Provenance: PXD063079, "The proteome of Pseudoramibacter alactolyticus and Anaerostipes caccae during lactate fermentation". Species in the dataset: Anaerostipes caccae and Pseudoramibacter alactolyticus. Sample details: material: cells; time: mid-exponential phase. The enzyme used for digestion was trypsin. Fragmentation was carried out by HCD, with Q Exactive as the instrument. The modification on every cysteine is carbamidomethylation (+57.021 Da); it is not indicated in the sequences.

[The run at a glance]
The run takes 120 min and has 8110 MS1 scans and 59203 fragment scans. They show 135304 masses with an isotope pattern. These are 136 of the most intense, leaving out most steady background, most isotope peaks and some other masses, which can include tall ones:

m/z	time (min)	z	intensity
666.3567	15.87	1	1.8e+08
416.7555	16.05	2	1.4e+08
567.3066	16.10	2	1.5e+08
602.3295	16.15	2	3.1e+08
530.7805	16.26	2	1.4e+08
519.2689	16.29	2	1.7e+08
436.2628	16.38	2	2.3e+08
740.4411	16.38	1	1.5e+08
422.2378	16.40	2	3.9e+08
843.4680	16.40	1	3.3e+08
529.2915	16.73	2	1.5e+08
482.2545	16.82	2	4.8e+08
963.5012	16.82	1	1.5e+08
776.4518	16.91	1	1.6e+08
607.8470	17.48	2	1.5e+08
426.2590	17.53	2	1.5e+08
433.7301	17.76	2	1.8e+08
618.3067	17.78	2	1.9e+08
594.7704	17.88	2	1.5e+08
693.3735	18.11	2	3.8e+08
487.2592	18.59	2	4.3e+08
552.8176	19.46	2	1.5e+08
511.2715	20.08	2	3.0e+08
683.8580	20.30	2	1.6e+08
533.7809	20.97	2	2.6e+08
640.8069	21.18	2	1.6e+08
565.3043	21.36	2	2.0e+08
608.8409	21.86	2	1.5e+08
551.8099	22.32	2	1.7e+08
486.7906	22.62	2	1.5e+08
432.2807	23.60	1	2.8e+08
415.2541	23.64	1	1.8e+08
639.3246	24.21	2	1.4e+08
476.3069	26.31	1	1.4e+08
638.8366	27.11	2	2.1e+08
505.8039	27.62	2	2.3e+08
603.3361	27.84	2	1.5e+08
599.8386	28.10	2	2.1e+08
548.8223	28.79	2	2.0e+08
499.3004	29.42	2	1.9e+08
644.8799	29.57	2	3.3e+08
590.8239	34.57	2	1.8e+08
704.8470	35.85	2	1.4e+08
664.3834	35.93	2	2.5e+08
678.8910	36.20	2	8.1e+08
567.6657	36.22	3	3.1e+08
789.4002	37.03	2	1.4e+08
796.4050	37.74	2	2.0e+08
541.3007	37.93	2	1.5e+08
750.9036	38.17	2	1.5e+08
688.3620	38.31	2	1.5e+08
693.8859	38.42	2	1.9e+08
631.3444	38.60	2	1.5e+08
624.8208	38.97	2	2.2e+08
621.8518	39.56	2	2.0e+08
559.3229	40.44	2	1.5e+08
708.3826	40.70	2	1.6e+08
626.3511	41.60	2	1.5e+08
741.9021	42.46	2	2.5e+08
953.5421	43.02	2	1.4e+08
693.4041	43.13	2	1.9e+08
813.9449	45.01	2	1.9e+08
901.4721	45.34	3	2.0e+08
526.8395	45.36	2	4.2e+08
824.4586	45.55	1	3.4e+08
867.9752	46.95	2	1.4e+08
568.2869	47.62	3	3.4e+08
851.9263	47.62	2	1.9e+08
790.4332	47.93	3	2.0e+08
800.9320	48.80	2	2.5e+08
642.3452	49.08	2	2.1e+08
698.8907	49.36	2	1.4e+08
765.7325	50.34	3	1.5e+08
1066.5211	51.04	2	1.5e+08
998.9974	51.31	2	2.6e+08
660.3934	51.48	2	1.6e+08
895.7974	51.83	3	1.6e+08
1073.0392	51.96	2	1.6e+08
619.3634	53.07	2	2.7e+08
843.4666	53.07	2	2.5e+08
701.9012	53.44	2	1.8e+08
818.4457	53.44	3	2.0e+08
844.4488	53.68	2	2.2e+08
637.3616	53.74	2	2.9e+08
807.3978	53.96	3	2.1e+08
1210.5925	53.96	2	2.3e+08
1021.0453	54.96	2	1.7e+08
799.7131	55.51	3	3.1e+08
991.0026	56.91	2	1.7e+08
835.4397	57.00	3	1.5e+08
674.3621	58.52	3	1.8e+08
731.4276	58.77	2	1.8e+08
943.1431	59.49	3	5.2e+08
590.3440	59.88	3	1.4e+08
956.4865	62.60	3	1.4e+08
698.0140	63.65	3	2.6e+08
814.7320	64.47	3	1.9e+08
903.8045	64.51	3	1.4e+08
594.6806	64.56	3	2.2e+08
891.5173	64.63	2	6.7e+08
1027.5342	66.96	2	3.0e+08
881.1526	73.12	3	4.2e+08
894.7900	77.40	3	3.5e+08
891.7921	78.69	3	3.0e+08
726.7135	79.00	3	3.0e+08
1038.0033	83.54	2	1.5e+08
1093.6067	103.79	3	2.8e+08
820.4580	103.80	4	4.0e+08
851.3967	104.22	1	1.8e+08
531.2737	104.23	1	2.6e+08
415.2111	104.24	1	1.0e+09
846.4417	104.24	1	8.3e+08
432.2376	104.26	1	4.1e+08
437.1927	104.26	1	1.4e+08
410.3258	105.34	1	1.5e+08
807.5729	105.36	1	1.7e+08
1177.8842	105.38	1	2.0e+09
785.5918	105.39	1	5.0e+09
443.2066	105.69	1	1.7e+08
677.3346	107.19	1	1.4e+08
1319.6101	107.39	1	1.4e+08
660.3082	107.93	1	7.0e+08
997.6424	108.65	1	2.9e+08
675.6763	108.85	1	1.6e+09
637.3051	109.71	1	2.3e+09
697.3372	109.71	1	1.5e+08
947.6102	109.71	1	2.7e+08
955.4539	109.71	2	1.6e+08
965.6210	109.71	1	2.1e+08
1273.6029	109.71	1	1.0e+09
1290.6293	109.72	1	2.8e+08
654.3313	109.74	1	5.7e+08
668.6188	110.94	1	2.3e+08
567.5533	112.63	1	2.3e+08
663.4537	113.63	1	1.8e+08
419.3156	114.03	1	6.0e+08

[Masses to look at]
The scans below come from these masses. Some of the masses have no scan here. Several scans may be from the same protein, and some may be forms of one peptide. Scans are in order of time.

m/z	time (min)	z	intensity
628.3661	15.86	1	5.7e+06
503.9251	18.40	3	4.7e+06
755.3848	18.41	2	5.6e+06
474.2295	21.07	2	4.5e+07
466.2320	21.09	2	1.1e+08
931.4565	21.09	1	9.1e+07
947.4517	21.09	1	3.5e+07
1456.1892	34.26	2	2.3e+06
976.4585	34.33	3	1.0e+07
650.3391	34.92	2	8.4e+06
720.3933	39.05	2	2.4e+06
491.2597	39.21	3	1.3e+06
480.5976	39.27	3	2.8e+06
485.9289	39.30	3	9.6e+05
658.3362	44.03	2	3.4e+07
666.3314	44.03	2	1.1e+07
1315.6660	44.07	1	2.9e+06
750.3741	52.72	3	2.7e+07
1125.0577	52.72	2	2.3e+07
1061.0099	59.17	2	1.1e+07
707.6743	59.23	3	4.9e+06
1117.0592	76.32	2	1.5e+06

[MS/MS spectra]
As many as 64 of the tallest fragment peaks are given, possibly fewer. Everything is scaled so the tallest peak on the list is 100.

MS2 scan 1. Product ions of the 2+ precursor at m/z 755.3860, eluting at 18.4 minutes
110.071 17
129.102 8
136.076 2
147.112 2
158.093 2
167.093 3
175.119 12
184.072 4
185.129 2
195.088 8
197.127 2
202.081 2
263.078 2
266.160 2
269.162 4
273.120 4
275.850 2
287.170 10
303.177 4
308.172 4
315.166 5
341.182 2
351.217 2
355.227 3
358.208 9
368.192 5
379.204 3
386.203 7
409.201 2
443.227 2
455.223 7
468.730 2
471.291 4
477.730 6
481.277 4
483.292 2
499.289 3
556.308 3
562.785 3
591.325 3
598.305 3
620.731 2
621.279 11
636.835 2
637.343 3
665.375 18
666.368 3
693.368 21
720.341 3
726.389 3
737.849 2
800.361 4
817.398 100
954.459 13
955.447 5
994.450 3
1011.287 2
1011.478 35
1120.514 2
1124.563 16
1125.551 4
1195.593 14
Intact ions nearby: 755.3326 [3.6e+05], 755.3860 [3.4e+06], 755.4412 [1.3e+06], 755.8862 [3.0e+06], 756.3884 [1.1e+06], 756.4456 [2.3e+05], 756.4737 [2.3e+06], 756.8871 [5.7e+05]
What each peak is: 175.119: y1 +R; 303.177: y3 +GA; 621.279: y6 +GCT; 720.341: y7 +V; 817.398: y8 +P; 409.201: y8^2+; 954.459: y9 +H; 477.730: y9^2+; 1011.478: y10 +G; 1124.563: y11 +L; 562.785: y11^2+; 1195.593: y12 +A; 598.305: y12^2+; 202.081: b3 +GSG; 315.166: b4 +I; 386.203: b5 +A; 499.289: b6 +L; 556.308: b7 +G; 693.368: b8 +H; 158.093: y1-NH3; 468.730: y9-H2O^2+; 994.450: y10-NH3; 184.072: b3-H2O; 368.192: b5-H2O; 481.277: b6-H2O; 287.170: a4; 358.208: a5; 471.291: a6; 665.375: a8; 167.093: internal-GH-CO; 185.129: internal-IA; 195.088: internal-GH; 197.127: internal-PV; 308.172: internal-LGH; 110.071: imm H
Top hit: GSGIALGHPVGCTGAR
Confidence: 99%

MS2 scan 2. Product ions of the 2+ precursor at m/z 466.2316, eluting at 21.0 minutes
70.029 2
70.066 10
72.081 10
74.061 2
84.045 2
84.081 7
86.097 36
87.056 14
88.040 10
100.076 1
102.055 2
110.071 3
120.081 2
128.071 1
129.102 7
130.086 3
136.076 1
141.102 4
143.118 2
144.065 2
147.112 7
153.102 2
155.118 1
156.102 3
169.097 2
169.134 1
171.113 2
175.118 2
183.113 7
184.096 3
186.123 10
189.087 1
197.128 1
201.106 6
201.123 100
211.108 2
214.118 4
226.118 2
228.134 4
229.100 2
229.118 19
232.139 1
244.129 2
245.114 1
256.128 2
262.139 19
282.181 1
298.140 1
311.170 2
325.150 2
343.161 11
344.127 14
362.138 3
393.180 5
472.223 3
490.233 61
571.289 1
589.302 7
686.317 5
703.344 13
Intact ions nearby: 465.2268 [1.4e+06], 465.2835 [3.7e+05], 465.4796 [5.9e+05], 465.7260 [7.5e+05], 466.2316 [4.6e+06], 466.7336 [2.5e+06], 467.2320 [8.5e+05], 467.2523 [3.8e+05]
What each peak is: 147.112: y1 +K; 262.139: y2 +D; 393.180: y3 +M; 490.233: y4 +P; 589.302: y5 +V; 703.344: y6 +N; 229.118: b2 +DL; 343.161: b3 +N; 129.102: y1-H2O; 130.086: y1-NH3; 244.129: y2-H2O; 245.114: y2-NH3; 472.223: y4-H2O; 571.289: y5-H2O; 686.317: y6-NH3; 211.108: b2-H2O; 325.150: b3-H2O; 88.040: a1; 201.123: a2; 169.134: internal-VP-CO; 186.123: internal-NV-CO; 197.128: internal-VP; 201.106: internal-PM-CO; 214.118: internal-NV; 228.134: internal-LN; 229.100: internal-PM; 311.170: internal-NVP; 344.127: internal-PMD; 70.066: imm P; 72.081: imm V; 84.081: imm K-NH3; 86.097: imm L/I; 87.056: imm N
Top hit: DLNVPMDK
Confidence: 99%

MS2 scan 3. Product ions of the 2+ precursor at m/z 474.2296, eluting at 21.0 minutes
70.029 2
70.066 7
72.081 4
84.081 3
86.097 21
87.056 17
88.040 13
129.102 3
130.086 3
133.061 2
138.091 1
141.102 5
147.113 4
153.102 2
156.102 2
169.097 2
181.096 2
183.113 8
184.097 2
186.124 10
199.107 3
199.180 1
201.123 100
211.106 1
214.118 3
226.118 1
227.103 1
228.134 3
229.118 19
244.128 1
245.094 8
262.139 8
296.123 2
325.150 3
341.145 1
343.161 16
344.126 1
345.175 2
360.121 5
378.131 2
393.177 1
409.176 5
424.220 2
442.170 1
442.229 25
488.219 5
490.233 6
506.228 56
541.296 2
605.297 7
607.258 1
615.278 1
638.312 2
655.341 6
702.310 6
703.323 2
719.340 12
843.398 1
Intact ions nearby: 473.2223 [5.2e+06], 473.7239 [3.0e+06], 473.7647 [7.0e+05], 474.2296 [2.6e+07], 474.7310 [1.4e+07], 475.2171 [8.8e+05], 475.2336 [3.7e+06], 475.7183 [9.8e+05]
Relative to scan 2, the neutral mass is about 16.00 Da heavier. Recurring here: that scan's b2, b3, y1 and y2. Shifted by that mass: that scan's y3 to 409.176, y4 to 506.228, y5 to 605.297, y6 to 719.340.
What each peak is: 147.113: y1 +K; 262.139: y2 +D; 409.176: y3 +M[Oxidation]; 506.228: y4 +P; 605.297: y5 +V; 719.340: y6 +N; 229.118: b2 +DL; 343.161: b3 +N; 442.229: b4 +V; 129.102: y1-H2O; 130.086: y1-NH3; 244.128: y2-H2O; 345.175: y3-CH4SO; 488.219: y4-H2O; 541.296: y5-CH4SO; 655.341: y6-CH4SO; 702.310: y6-NH3; 211.106: b2-H2O; 325.150: b3-H2O; 424.220: b4-H2O; 88.040: a1; 201.123: a2; 186.124: internal-NV-CO; 214.118: internal-NV; 228.134: internal-LN; 245.094: internal-PM[Oxidation]; 360.121: internal-PM[Oxidation]D; 70.066: imm P; 72.081: imm V; 84.081: imm K-NH3; 86.097: imm L/I; 87.056: imm N
Top hit: DLNVPM[Oxidation]DK
Confidence: 99%

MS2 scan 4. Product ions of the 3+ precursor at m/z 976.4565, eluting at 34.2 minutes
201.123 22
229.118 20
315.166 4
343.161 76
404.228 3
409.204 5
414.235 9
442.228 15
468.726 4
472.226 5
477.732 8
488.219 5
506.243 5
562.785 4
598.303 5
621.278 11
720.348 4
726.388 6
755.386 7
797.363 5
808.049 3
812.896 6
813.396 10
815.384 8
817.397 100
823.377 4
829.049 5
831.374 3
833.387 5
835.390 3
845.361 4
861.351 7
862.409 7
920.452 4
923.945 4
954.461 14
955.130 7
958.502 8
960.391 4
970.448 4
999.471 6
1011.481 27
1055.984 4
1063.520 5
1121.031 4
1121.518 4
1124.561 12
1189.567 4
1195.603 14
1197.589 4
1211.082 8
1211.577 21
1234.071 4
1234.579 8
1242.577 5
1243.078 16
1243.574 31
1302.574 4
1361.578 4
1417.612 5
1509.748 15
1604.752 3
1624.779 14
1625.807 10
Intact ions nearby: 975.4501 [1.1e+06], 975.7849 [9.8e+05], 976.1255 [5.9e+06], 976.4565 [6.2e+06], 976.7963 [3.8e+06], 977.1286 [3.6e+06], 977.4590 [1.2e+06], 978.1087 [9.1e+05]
What each peak is: 404.228: y4; 621.278: y6 +GC; 720.348: y7 +V; 817.397: y8 +P; 409.204: y8^2+; 954.461: y9 +H; 477.732: y9^2+; 1011.481: y10 +G; 506.243: y10^2+; 1124.561: y11 +L; 562.785: y11^2+; 1195.603: y12 +A; 598.303: y12^2+; 1509.748: y16; 755.386: y16^2+; 1624.779: y17 +N[Deamidated]; 812.896: y17^2+; 999.471: y20^2+ +CNV; 1063.520: y21^2+ +K; 1121.031: y22^2+ +D; 1243.078: y24^2+ +PM[Oxidation]; 229.118: b2 +DL; 343.161: b3 +N; 442.228: b4 +V; 1302.574: b11; 1417.612: b12 +N[Deamidated]; 468.726: y9-H2O^2+; 1211.082: y24-CH4SO^2+; 1234.071: y24-H2O^2+; 201.123: a2; 315.166: a3; 414.235: a4; 970.448: parent-NH3^3+; 488.219: internal-PM[Oxidation]DK; 813.396: y17^2+ iso1; 1211.577: y24-CH4SO^2+ iso1; 1234.579: y24-H2O^2+ iso1; 1243.574: y24^2+ iso1
Top hit: DLNVPM[Oxidation]DKCNVN[Deamidated]GSGIALGHPVGCTGAR via the M+1 peak
Confidence: 90%

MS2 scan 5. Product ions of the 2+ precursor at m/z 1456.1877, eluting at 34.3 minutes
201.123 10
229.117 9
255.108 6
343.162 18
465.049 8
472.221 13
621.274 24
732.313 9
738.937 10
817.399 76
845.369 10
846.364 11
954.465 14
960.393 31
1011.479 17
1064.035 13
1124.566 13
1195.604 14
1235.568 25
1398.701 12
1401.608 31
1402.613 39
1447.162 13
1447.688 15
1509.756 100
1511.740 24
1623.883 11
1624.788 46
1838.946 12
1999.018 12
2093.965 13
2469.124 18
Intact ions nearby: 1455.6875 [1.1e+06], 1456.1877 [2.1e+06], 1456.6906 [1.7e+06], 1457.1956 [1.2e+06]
What each peak is: 621.274: y6; 817.399: y8 +PV; 954.465: y9 +H; 1011.479: y10 +G; 1124.566: y11 +L; 1195.604: y12 +A; 1509.756: y16; 1624.788: y17 +N[Deamidated]; 2469.124: y24; 229.117: b2 +DL; 343.162: b3 +N; 1401.608: b12; 2093.965: b20; 201.123: a2; 1447.162: parent-NH3^2+; 472.221: internal-PMDK; 1402.613: b12 iso1
Top hit: DLNVPMDKCNVN[Deamidated]GSGIALGHPVGCTGAR via the M+1 peak
Confidence: 90%

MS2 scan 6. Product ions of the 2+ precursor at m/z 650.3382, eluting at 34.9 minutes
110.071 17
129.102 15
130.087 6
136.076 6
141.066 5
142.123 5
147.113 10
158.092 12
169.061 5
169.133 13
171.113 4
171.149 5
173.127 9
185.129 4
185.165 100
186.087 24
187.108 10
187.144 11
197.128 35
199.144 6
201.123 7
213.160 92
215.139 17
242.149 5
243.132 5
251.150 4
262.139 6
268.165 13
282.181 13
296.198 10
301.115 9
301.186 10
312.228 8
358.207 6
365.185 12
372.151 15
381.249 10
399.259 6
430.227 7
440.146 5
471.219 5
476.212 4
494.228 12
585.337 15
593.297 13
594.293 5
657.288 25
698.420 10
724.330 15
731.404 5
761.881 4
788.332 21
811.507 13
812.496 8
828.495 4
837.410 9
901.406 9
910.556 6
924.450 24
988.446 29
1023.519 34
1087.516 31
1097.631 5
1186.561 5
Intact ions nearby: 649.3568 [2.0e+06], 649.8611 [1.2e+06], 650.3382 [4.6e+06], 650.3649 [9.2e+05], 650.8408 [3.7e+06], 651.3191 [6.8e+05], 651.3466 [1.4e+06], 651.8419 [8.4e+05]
What each peak is: 147.113: y1 +K; 365.185: y3 +M[Oxidation]A; 494.228: y4 +E; 657.288: y5 +Y; 788.332: y6 +M; 988.446: y8 +SL; 1087.516: y9 +V; 213.160: b2 +IV; 312.228: b3 +V; 399.259: b4 +S; 129.102: y1-H2O; 130.087: y1-NH3; 201.123: y2-NH3; 301.186: y3-CH4SO; 430.227: y4-CH4SO; 476.212: y4-H2O; 724.330: y6-CH4SO; 924.450: y8-CH4SO; 1023.519: y9-CH4SO; 381.249: b4-H2O; 185.165: a2; 171.149: internal-VV-CO; 187.108: internal-VS; 199.144: internal-VV; 440.146: internal-YEM[Oxidation]; 136.076: imm Y
Top hit: IVVSLMYEM[Oxidation]AK
Confidence: 99%

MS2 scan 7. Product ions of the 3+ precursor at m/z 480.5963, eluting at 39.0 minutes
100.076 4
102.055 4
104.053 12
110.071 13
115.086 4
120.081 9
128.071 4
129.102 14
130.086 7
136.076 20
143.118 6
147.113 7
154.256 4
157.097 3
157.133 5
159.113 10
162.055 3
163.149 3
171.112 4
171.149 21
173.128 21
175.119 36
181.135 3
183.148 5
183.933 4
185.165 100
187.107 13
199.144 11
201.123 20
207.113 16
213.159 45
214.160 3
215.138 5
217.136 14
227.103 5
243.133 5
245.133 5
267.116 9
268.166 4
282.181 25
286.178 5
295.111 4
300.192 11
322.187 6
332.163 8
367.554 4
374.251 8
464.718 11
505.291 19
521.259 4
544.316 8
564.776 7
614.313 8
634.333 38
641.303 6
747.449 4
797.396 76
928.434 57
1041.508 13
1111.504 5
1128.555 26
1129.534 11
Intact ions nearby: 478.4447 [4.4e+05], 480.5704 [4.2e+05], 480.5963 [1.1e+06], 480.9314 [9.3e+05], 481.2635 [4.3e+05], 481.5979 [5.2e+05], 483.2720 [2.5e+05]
Against scan 6, this peptide measures about 140.11 Da heavier. Shared peaks include scan 6's b2. Shifted by that mass: that scan's y3 to 505.291 (y4 here), y4 to 634.333 (y5 here), y5 to 797.396 (y6 here), y6 to 928.434 (y7 here), y8 to 1128.555 (y9 here).
What each peak is: 175.119: y1 +R; 374.251: y3 +AK; 505.291: y4 +M; 634.333: y5 +E; 797.396: y6 +Y; 928.434: y7 +M; 464.718: y7^2+; 1041.508: y8 +L; 521.259: y8^2+; 1128.555: y9 +S; 564.776: y9^2+; 614.313: y10^2+ +V; 213.159: b2 +IV; 185.165: a2; 159.113: internal-VS-CO; 171.149: internal-VV-CO; 173.128: internal-SL-CO; 187.107: internal-VS; 199.144: internal-VV; 201.123: internal-SL; 217.136: internal-LM-CO; 245.133: internal-LM; 267.116: internal-MY-CO; 282.181: internal-VSL-H2O; 295.111: internal-MY; 300.192: internal-VSL; 332.163: internal-SLM; 102.055: imm E; 104.053: imm M; 136.076: imm Y
Top hit: IVVSLMYEMAKR
Confidence: 99%

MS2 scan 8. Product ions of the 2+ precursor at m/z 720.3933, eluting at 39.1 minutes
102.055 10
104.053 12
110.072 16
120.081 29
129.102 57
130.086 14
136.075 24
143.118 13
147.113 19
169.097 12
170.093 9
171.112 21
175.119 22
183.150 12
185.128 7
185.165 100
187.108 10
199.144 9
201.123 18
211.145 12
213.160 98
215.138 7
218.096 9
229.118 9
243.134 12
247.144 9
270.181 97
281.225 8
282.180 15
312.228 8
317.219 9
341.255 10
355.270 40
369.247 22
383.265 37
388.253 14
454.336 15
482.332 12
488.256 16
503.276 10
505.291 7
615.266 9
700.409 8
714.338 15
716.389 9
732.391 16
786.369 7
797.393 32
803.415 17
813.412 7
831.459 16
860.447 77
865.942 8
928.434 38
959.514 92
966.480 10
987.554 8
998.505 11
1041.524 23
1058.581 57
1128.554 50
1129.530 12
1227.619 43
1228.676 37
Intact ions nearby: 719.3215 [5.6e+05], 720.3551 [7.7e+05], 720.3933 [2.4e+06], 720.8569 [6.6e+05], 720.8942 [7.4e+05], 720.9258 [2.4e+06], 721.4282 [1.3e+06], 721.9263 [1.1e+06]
The same neutral mass as scan 7, in a different charge state and at about the same time. Shared peaks include scan 7's b2, y1, y4, y6, y7, y8 and y9.
What each peak is: 175.119: y1 +R; 505.291: y4 +MAK; 797.393: y6 +YE; 928.434: y7 +M; 1041.524: y8 +L; 1128.554: y9 +S; 1227.619: y10 +V; 213.160: b2 +IV; 312.228: b3 +V; 185.165: a2; 102.055: imm E; 104.053: imm M; 136.075: imm Y
Top hit: IVVSLMYEMAKR
Confidence: 99%
Likely interfering peptide: LVGLVVGSNVDAAVK (2+, m/z 720.92): 147.113: y1; 270.181: b3; 317.219: y3; 383.265: b4; 388.253: y4; 482.332: b5; 716.389: y7; 860.447: y9; 959.514: y10; 1058.581: y11

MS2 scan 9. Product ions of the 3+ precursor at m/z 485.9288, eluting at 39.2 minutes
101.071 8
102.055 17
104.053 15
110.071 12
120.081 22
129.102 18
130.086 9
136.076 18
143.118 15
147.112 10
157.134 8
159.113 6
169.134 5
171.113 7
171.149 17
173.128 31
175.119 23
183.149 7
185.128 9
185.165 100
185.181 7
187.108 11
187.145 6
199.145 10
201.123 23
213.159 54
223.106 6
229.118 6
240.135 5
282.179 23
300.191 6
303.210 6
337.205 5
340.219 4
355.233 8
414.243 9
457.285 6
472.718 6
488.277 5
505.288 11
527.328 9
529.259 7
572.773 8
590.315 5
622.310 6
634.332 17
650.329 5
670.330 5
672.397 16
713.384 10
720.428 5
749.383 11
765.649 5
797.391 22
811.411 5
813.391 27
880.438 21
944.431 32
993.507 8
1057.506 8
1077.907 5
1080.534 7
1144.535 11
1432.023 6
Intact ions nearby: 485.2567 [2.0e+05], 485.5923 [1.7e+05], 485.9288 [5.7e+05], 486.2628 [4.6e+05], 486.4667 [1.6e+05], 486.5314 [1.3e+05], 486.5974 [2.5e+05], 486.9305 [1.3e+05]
Compared with scan 8, this peptide measures about 15.99 Da heavier. The peaks in common include scan 8's b2, y1, y4 and y6. Moved by the same mass: that scan's y7 to 944.431, y8 to 1057.506, y9 to 1144.535.
What each peak is: 175.119: y1 +R; 303.210: y2 +K; 505.288: y4 +MA; 634.332: y5 +E; 797.391: y6 +Y; 944.431: y7 +M[Oxidation]; 472.718: y7^2+; 1057.506: y8 +L; 529.259: y8^2+; 1144.535: y9 +S; 572.773: y9^2+; 622.310: y10^2+ +V; 213.159: b2 +IV; 993.507: y8-CH4SO; 185.165: a2; 159.113: internal-VS-CO; 173.128: internal-SL-CO; 187.108: internal-VS; 201.123: internal-SL; 282.179: internal-VSL-H2O; 300.191: internal-VSL; 102.055: imm E; 104.053: imm M; 136.076: imm Y
Top hit: IVVSLM[Oxidation]YEMAKR
Confidence: 95%

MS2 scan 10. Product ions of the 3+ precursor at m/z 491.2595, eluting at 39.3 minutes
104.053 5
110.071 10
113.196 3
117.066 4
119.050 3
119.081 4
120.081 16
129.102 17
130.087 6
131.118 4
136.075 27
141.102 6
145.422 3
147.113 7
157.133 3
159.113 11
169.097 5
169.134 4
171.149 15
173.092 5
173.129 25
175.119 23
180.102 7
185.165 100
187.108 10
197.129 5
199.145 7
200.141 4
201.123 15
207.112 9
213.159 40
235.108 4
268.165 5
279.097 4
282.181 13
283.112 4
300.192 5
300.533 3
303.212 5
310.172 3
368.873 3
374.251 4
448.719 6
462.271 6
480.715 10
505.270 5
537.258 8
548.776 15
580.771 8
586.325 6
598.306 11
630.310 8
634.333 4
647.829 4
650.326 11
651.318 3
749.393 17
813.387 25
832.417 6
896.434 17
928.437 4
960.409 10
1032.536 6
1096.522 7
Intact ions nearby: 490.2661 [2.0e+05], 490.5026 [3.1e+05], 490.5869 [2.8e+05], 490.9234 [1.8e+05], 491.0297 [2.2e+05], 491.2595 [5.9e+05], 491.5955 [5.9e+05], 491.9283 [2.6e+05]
Relative to scan 9, this peptide measures about 15.99 Da heavier. Shared peaks include that scan's b2, y1 and y2. Moved by the same mass, divided by the ion's charge: scan 9's y5 to 650.326, y6 to 813.387, y7 to 960.409, y7^2+ to 480.715, y8^2+ to 537.258.
What each peak is: 175.119: y1 +R; 303.212: y2 +K; 374.251: y3 +A; 650.326: y5 +EM[Oxidation]; 813.387: y6 +Y; 960.409: y7 +M[Oxidation]; 480.715: y7^2+; 537.258: y8^2+ +L; 580.771: y9^2+ +S; 630.310: y10^2+ +V; 213.159: b2 +IV; 586.325: y5-CH4SO; 749.393: y6-CH4SO; 448.719: y7-CH4SO^2+; 548.776: y9-CH4SO^2+; 598.306: y10-CH4SO^2+; 185.165: a2; 159.113: internal-VS-CO; 169.097: internal-VS-H2O; 173.129: internal-SL-CO; 187.108: internal-VS; 201.123: internal-SL; 282.181: internal-VSL-H2O; 300.192: internal-VSL; 104.053: imm M; 136.075: imm Y
Top hit: IVVSLM[Oxidation]YEM[Oxidation]AKR
Confidence: 99%

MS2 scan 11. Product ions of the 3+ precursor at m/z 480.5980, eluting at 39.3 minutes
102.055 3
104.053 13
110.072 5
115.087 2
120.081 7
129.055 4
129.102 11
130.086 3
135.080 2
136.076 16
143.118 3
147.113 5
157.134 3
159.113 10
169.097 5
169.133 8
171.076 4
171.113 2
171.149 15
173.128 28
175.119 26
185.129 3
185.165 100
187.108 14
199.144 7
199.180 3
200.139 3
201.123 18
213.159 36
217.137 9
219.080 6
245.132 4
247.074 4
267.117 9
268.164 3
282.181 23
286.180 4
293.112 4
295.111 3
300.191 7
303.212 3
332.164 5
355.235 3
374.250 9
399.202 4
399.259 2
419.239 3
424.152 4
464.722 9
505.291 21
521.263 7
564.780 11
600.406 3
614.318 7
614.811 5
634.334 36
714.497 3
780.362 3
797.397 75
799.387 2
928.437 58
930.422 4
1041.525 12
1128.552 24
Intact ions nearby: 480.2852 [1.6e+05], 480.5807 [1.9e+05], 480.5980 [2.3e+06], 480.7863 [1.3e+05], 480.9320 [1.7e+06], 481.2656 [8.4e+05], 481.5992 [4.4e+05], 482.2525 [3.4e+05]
The same neutral mass as scan 8, in a different charge state and at about the same time. Shared peaks include scan 8's b2, y1, y4, y6, y7, y8 and y9.
What each peak is: 175.119: y1 +R; 303.212: y2 +K; 374.250: y3 +A; 505.291: y4 +M; 634.334: y5 +E; 797.397: y6 +Y; 399.202: y6^2+; 928.437: y7 +M; 464.722: y7^2+; 1041.525: y8 +L; 521.263: y8^2+; 1128.552: y9 +S; 564.780: y9^2+; 614.318: y10^2+ +V; 213.159: b2 +IV; 399.259: b4 +VS; 185.165: a2; 159.113: internal-VS-CO; 169.097: internal-VS-H2O; 171.149: internal-VV-CO; 173.128: internal-SL-CO; 187.108: internal-VS; 199.144: internal-VV; 200.139: internal-AK; 201.123: internal-SL; 217.137: internal-LM-CO; 245.132: internal-LM; 267.117: internal-MY-CO; 282.181: internal-VSL-H2O; 293.112: internal-YE; 295.111: internal-MY; 300.191: internal-VSL; 332.164: internal-SLM; 424.152: internal-MYE; 102.055: imm E; 104.053: imm M; 136.076: imm Y
Top hit: IVVSLMYEMAKR
Confidence: 99%

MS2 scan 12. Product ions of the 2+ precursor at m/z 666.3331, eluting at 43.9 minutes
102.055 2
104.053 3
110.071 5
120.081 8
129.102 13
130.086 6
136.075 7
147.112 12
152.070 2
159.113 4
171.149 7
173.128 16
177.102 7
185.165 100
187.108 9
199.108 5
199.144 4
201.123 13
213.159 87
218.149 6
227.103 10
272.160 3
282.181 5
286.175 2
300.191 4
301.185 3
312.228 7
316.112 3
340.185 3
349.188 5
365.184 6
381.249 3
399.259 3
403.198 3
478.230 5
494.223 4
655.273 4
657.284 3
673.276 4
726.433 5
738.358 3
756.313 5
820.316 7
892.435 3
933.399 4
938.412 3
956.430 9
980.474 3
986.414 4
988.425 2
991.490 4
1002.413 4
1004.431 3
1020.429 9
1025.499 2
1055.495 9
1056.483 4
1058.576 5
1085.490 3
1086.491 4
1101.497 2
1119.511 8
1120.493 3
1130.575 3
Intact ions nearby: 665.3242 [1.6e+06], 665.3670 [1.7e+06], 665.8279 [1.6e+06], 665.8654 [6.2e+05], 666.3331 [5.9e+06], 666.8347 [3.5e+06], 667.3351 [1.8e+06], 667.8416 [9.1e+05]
Compared with scan 6, the neutral mass is about 31.99 Da heavier. Recurring here: scan 6's b2, b3, b4, y1, y3, y4 and y5. Moved by the same mass: scan 6's y6 to 820.316, y8 to 1020.429, y9 to 1119.511.
What each peak is: 147.112: y1 +K; 218.149: y2 +A; 365.184: y3 +M[Oxidation]; 494.223: y4 +E; 657.284: y5 +Y; 820.316: y6 +M[Dioxidation]; 933.399: y7 +L; 1020.429: y8 +S; 1119.511: y9 +V; 213.159: b2 +IV; 312.228: b3 +V; 399.259: b4 +S; 129.102: y1-H2O; 130.086: y1-NH3; 201.123: y2-NH3; 301.185: y3-CH4SO; 956.430: y8-CH4SO; 1002.413: y8-H2O; 1101.497: y9-H2O; 381.249: b4-H2O; 185.165: a2; 159.113: internal-VS-CO; 171.149: internal-VV-CO; 187.108: internal-VS; 199.144: internal-VV; 282.181: internal-VSL-H2O; 286.175: internal-VVS; 300.191: internal-VSL; 102.055: imm E; 104.053: imm M; 136.075: imm Y
Top hit: IVVSLM[Dioxidation]YEM[Oxidation]AK
Confidence: 90%

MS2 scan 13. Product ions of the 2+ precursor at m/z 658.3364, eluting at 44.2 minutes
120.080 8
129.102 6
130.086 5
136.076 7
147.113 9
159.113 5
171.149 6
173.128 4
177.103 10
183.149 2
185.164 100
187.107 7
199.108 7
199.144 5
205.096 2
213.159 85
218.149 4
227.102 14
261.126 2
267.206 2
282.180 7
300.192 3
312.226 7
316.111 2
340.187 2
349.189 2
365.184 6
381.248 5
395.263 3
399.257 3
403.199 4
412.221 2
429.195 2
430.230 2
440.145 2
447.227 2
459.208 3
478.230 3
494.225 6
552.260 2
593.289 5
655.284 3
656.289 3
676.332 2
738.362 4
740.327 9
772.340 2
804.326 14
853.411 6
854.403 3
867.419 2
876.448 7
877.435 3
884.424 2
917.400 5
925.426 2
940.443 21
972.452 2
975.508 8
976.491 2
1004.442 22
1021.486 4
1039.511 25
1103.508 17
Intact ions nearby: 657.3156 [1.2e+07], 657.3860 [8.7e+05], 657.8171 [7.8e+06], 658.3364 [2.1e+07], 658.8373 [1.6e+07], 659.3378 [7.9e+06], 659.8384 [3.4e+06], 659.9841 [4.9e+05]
Against scan 6, this peptide measures about 16.00 Da heavier. Recurring here: that scan's b2, b3, b4, y1, y3 and y4. Shifted by that mass: scan 6's y6 to 804.326, y8 to 1004.442, y9 to 1103.508.
What each peak is: 147.113: y1 +K; 218.149: y2 +A; 365.184: y3 +M[Oxidation]; 494.225: y4 +E; 804.326: y6 +M[Oxidation]Y; 917.400: y7 +L; 459.208: y7^2+; 1004.442: y8 +S; 1103.508: y9 +V; 552.260: y9^2+; 213.159: b2 +IV; 312.226: b3 +V; 399.257: b4 +S; 129.102: y1-H2O; 130.086: y1-NH3; 430.230: y4-CH4SO; 593.289: y5-CH4SO; 740.327: y6-CH4SO; 853.411: y7-CH4SO; 940.443: y8-CH4SO; 1039.511: y9-CH4SO; 381.248: b4-H2O; 185.164: a2; 159.113: internal-VS-CO; 171.149: internal-VV-CO; 187.107: internal-VS; 199.144: internal-VV; 261.126: internal-LM[Oxidation]; 282.180: internal-VSL-H2O; 300.192: internal-VSL; 440.145: internal-M[Oxidation]YE; 447.227: internal-VSLM[Oxidation]; 136.076: imm Y
Top hit: IVVSLM[Oxidation]YEM[Oxidation]AK
Confidence: 99%

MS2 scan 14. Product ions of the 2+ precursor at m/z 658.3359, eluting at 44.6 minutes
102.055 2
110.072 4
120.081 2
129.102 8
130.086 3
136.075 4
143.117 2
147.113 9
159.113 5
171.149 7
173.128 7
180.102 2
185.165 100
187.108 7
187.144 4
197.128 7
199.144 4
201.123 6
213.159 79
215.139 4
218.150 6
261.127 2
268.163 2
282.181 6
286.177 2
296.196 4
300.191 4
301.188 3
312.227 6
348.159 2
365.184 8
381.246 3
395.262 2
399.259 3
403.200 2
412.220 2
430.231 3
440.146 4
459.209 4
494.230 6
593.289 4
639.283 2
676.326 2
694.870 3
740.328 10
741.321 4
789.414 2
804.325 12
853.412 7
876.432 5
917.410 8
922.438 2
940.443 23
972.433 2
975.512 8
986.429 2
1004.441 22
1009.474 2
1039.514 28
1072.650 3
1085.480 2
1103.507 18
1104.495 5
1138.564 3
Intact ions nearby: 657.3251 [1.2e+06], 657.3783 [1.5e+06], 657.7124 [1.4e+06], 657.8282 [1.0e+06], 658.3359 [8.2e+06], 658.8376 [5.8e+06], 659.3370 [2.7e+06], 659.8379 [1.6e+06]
Same precursor as scan 13 and at about the same time. The peaks in common include that scan's y2, y3, y4, y6, y7, y7^2+, y8 and y9.
What each peak is: 147.113: y1 +K; 218.150: y2 +A; 365.184: y3 +M[Oxidation]; 494.230: y4 +E; 804.325: y6 +M[Oxidation]Y; 917.410: y7 +L; 459.209: y7^2+; 1004.441: y8 +S; 1103.507: y9 +V; 213.159: b2 +IV; 312.227: b3 +V; 399.259: b4 +S; 129.102: y1-H2O; 130.086: y1-NH3; 201.123: y2-NH3; 301.188: y3-CH4SO; 348.159: y3-NH3; 430.231: y4-CH4SO; 593.289: y5-CH4SO; 639.283: y5-H2O; 740.328: y6-CH4SO; 853.412: y7-CH4SO; 940.443: y8-CH4SO; 986.429: y8-H2O; 1039.514: y9-CH4SO; 381.246: b4-H2O; 185.165: a2; 159.113: internal-VS-CO; 171.149: internal-VV-CO; 187.108: internal-VS; 199.144: internal-VV; 261.127: internal-LM[Oxidation]; 268.163: internal-VVS-H2O; 282.181: internal-VSL-H2O; 286.177: internal-VVS; 300.191: internal-VSL; 440.146: internal-M[Oxidation]YE; 102.055: imm E; 136.075: imm Y
Top hit: IVVSLM[Oxidation]YEM[Oxidation]AK
Confidence: 99%

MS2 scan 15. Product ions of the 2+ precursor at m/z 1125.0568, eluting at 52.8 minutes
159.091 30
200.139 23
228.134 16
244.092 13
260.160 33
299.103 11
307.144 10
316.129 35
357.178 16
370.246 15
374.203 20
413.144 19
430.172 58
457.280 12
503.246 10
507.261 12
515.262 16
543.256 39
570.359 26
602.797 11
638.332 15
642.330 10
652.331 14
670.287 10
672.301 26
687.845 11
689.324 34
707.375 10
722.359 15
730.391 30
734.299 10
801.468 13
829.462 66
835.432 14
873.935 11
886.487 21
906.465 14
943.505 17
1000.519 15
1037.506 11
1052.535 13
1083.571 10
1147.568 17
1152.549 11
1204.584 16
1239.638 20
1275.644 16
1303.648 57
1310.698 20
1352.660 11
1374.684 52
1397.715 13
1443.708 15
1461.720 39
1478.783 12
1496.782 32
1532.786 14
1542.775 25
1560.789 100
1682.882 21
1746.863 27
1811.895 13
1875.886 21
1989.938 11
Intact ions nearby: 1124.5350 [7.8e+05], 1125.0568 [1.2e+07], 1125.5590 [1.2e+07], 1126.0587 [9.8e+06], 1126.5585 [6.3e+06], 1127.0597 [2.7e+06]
What each peak is: 260.160: y2 +LQ; 374.203: y3 +N; 503.246: y4 +E; 689.324: y5 +W; 370.246: b4; 457.280: b5 +S; 570.359: b6 +L; 730.391: b7 +C; 829.462: b8 +V; 886.487: b9 +G; 943.505: b10 +G; 1000.519: b11 +G; 1147.568: b12 +M[Oxidation]; 1204.584: b13 +G; 602.797: b13^2+; 1303.648: b14 +V; 652.331: b14^2+; 1374.684: b15 +A; 687.845: b15^2+; 1461.720: b16 +S; 1560.789: b17 +V; 1746.863: b18 +W; 873.935: b18^2+; 1875.886: b19 +E; 1989.938: b20 +N; 357.178: y3-NH3; 672.301: y5-NH3; 1397.715: b16-CH4SO; 1443.708: b16-H2O; 722.359: b16-H2O^2+; 1496.782: b17-CH4SO; 1542.775: b17-H2O; 801.468: a8; 1532.786: a17; 200.139: internal-NL-CO; 228.134: internal-NL; 244.092: internal-EN; 316.129: internal-WE; 430.172: internal-WEN; 543.256: internal-WENL; 159.091: imm W
Top hit: KGLASLCVGGGM[Oxidation]GVASVWENLQ
Confidence: 99%

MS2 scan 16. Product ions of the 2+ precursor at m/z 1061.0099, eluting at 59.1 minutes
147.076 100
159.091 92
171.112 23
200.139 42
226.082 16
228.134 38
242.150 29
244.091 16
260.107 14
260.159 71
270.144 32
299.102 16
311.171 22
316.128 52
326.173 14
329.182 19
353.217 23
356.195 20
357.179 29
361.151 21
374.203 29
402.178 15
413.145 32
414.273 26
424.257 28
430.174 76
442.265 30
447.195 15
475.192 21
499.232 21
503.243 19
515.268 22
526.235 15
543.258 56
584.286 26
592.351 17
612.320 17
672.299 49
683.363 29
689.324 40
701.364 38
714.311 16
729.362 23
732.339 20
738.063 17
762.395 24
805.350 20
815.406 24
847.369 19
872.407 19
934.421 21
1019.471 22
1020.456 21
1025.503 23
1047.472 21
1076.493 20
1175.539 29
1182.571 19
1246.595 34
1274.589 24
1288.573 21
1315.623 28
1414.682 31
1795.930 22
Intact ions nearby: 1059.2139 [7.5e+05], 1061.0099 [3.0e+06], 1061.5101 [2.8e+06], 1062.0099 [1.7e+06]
Compared with scan 15, the neutral mass is about 128.09 Da lighter. The peaks in common include that scan's y2, y3, y4 and y5. Shifted by that mass: that scan's b4 to 242.150 (b3 here), b5 to 329.182 (b4 here), b6 to 442.265 (b5 here), b8 to 701.364 (b7 here), b10 to 815.406 (b9 here).
What each peak is: 147.076: y1 +Q; 260.159: y2 +L; 374.203: y3 +N; 503.243: y4 +E; 689.324: y5 +W; 171.112: b2 +GL; 242.150: b3 +A; 329.182: b4 +S; 442.265: b5 +L; 701.364: b7 +CV; 815.406: b9 +GG; 1019.471: b11 +GM[Oxidation]; 1076.493: b12 +G; 1246.595: b14 +VA; 356.195: y3-H2O; 357.179: y3-NH3; 672.299: y5-NH3; 311.171: b4-H2O; 424.257: b5-H2O; 584.286: b6-H2O; 1315.623: b15-H2O; 1414.682: b16-H2O; 414.273: a5; 200.139: internal-NL-CO; 226.082: internal-EN-H2O; 228.134: internal-NL; 244.091: internal-EN; 260.107: internal-CV; 316.128: internal-WE; 361.151: internal-SLC; 430.174: internal-WEN; 543.258: internal-WENL; 159.091: imm W
Top hit: GLASLCVGGGM[Oxidation]GVASVWENLQ
Confidence: 99%

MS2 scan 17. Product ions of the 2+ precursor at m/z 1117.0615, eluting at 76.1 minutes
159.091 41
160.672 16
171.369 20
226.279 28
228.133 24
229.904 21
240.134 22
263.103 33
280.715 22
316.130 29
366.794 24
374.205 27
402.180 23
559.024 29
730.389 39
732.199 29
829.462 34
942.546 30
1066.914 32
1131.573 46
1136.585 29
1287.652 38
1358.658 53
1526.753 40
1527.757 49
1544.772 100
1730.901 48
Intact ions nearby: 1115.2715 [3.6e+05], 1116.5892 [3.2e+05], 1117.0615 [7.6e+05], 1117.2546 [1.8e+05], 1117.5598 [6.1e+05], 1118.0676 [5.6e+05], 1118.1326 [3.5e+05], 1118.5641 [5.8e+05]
Against scan 15, this peptide measures about 15.99 Da lighter. The peaks in common include that scan's b7, b8 and y3. Shifted by that mass: that scan's b12 to 1131.573, b14 to 1287.652, b17 to 1544.772, b18 to 1730.901.
What each peak is: 374.205: y3 +NLQ; 730.389: b7; 829.462: b8 +V; 1131.573: b12; 1287.652: b14 +GV; 1544.772: b17 +ASV; 1730.901: b18 +W; 1526.753: b17-H2O; 1527.757: b17-NH3; 228.133: internal-NL; 316.130: internal-WE; 159.091: imm W
Top hit: KGLASLCVGGGMGVASVWENLQ
Confidence: 90%

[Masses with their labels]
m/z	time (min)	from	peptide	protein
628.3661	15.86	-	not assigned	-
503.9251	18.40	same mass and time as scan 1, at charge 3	GSGIALGHPVGCTGAR	Acetyl-CoA acetyltransferase (E6MHW2)
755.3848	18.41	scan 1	GSGIALGHPVGCTGAR	Acetyl-CoA acetyltransferase (E6MHW2)
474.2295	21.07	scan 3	DLNVPM[Oxidation]DK	Acetyl-CoA acetyltransferase (E6MHW2)
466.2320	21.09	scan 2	DLNVPMDK	Acetyl-CoA acetyltransferase (E6MHW2)
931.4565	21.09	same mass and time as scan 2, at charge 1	DLNVPMDK	Acetyl-CoA acetyltransferase (E6MHW2)
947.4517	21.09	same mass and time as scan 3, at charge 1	DLNVPM[Oxidation]DK	Acetyl-CoA acetyltransferase (E6MHW2)
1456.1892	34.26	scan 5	DLNVPMDKCNVN[Deamidated]GSGIALGHPVGCTGAR via the M+1 peak	Acetyl-CoA acetyltransferase (E6MHW2)
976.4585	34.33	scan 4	DLNVPM[Oxidation]DKCNVN[Deamidated]GSGIALGHPVGCTGAR via the M+1 peak	Acetyl-CoA acetyltransferase (E6MHW2)
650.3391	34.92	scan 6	IVVSLMYEM[Oxidation]AK	Acetyl-CoA acetyltransferase (E6MHW2)
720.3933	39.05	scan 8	IVVSLMYEMAKR	Acetyl-CoA acetyltransferase (E6MHW2)
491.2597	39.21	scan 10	IVVSLM[Oxidation]YEM[Oxidation]AKR	Acetyl-CoA acetyltransferase (E6MHW2)
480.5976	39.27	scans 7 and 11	IVVSLMYEMAKR	Acetyl-CoA acetyltransferase (E6MHW2)
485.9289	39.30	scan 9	IVVSLM[Oxidation]YEMAKR	Acetyl-CoA acetyltransferase (E6MHW2)
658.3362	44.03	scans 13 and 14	IVVSLM[Oxidation]YEM[Oxidation]AK	Acetyl-CoA acetyltransferase (E6MHW2)
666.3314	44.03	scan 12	IVVSLM[Dioxidation]YEM[Oxidation]AK	Acetyl-CoA acetyltransferase (E6MHW2)
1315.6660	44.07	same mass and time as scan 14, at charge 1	IVVSLM[Oxidation]YEM[Oxidation]AK	Acetyl-CoA acetyltransferase (E6MHW2)
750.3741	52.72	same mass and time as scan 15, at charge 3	KGLASLCVGGGM[Oxidation]GVASVWENLQ	Acetyl-CoA acetyltransferase (E6MHW2)
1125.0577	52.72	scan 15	KGLASLCVGGGM[Oxidation]GVASVWENLQ	Acetyl-CoA acetyltransferase (E6MHW2)
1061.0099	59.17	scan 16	GLASLCVGGGM[Oxidation]GVASVWENLQ	Acetyl-CoA acetyltransferase (E6MHW2)
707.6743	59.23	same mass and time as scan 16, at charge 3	GLASLCVGGGM[Oxidation]GVASVWENLQ	Acetyl-CoA acetyltransferase (E6MHW2)
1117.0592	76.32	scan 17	KGLASLCVGGGMGVASVWENLQ	Acetyl-CoA acetyltransferase (E6MHW2)

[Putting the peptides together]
- Scans 1, 2, 3, 4, 5, 6, 7, 8, 9, 10, 11, 12, 13, 14, 15, 16 and 17: 7 peptides of Acetyl-CoA acetyltransferase (HMP0721_1667, E6MHW2). These scans cover residues 335-374 and 378-399 of its 399 residues.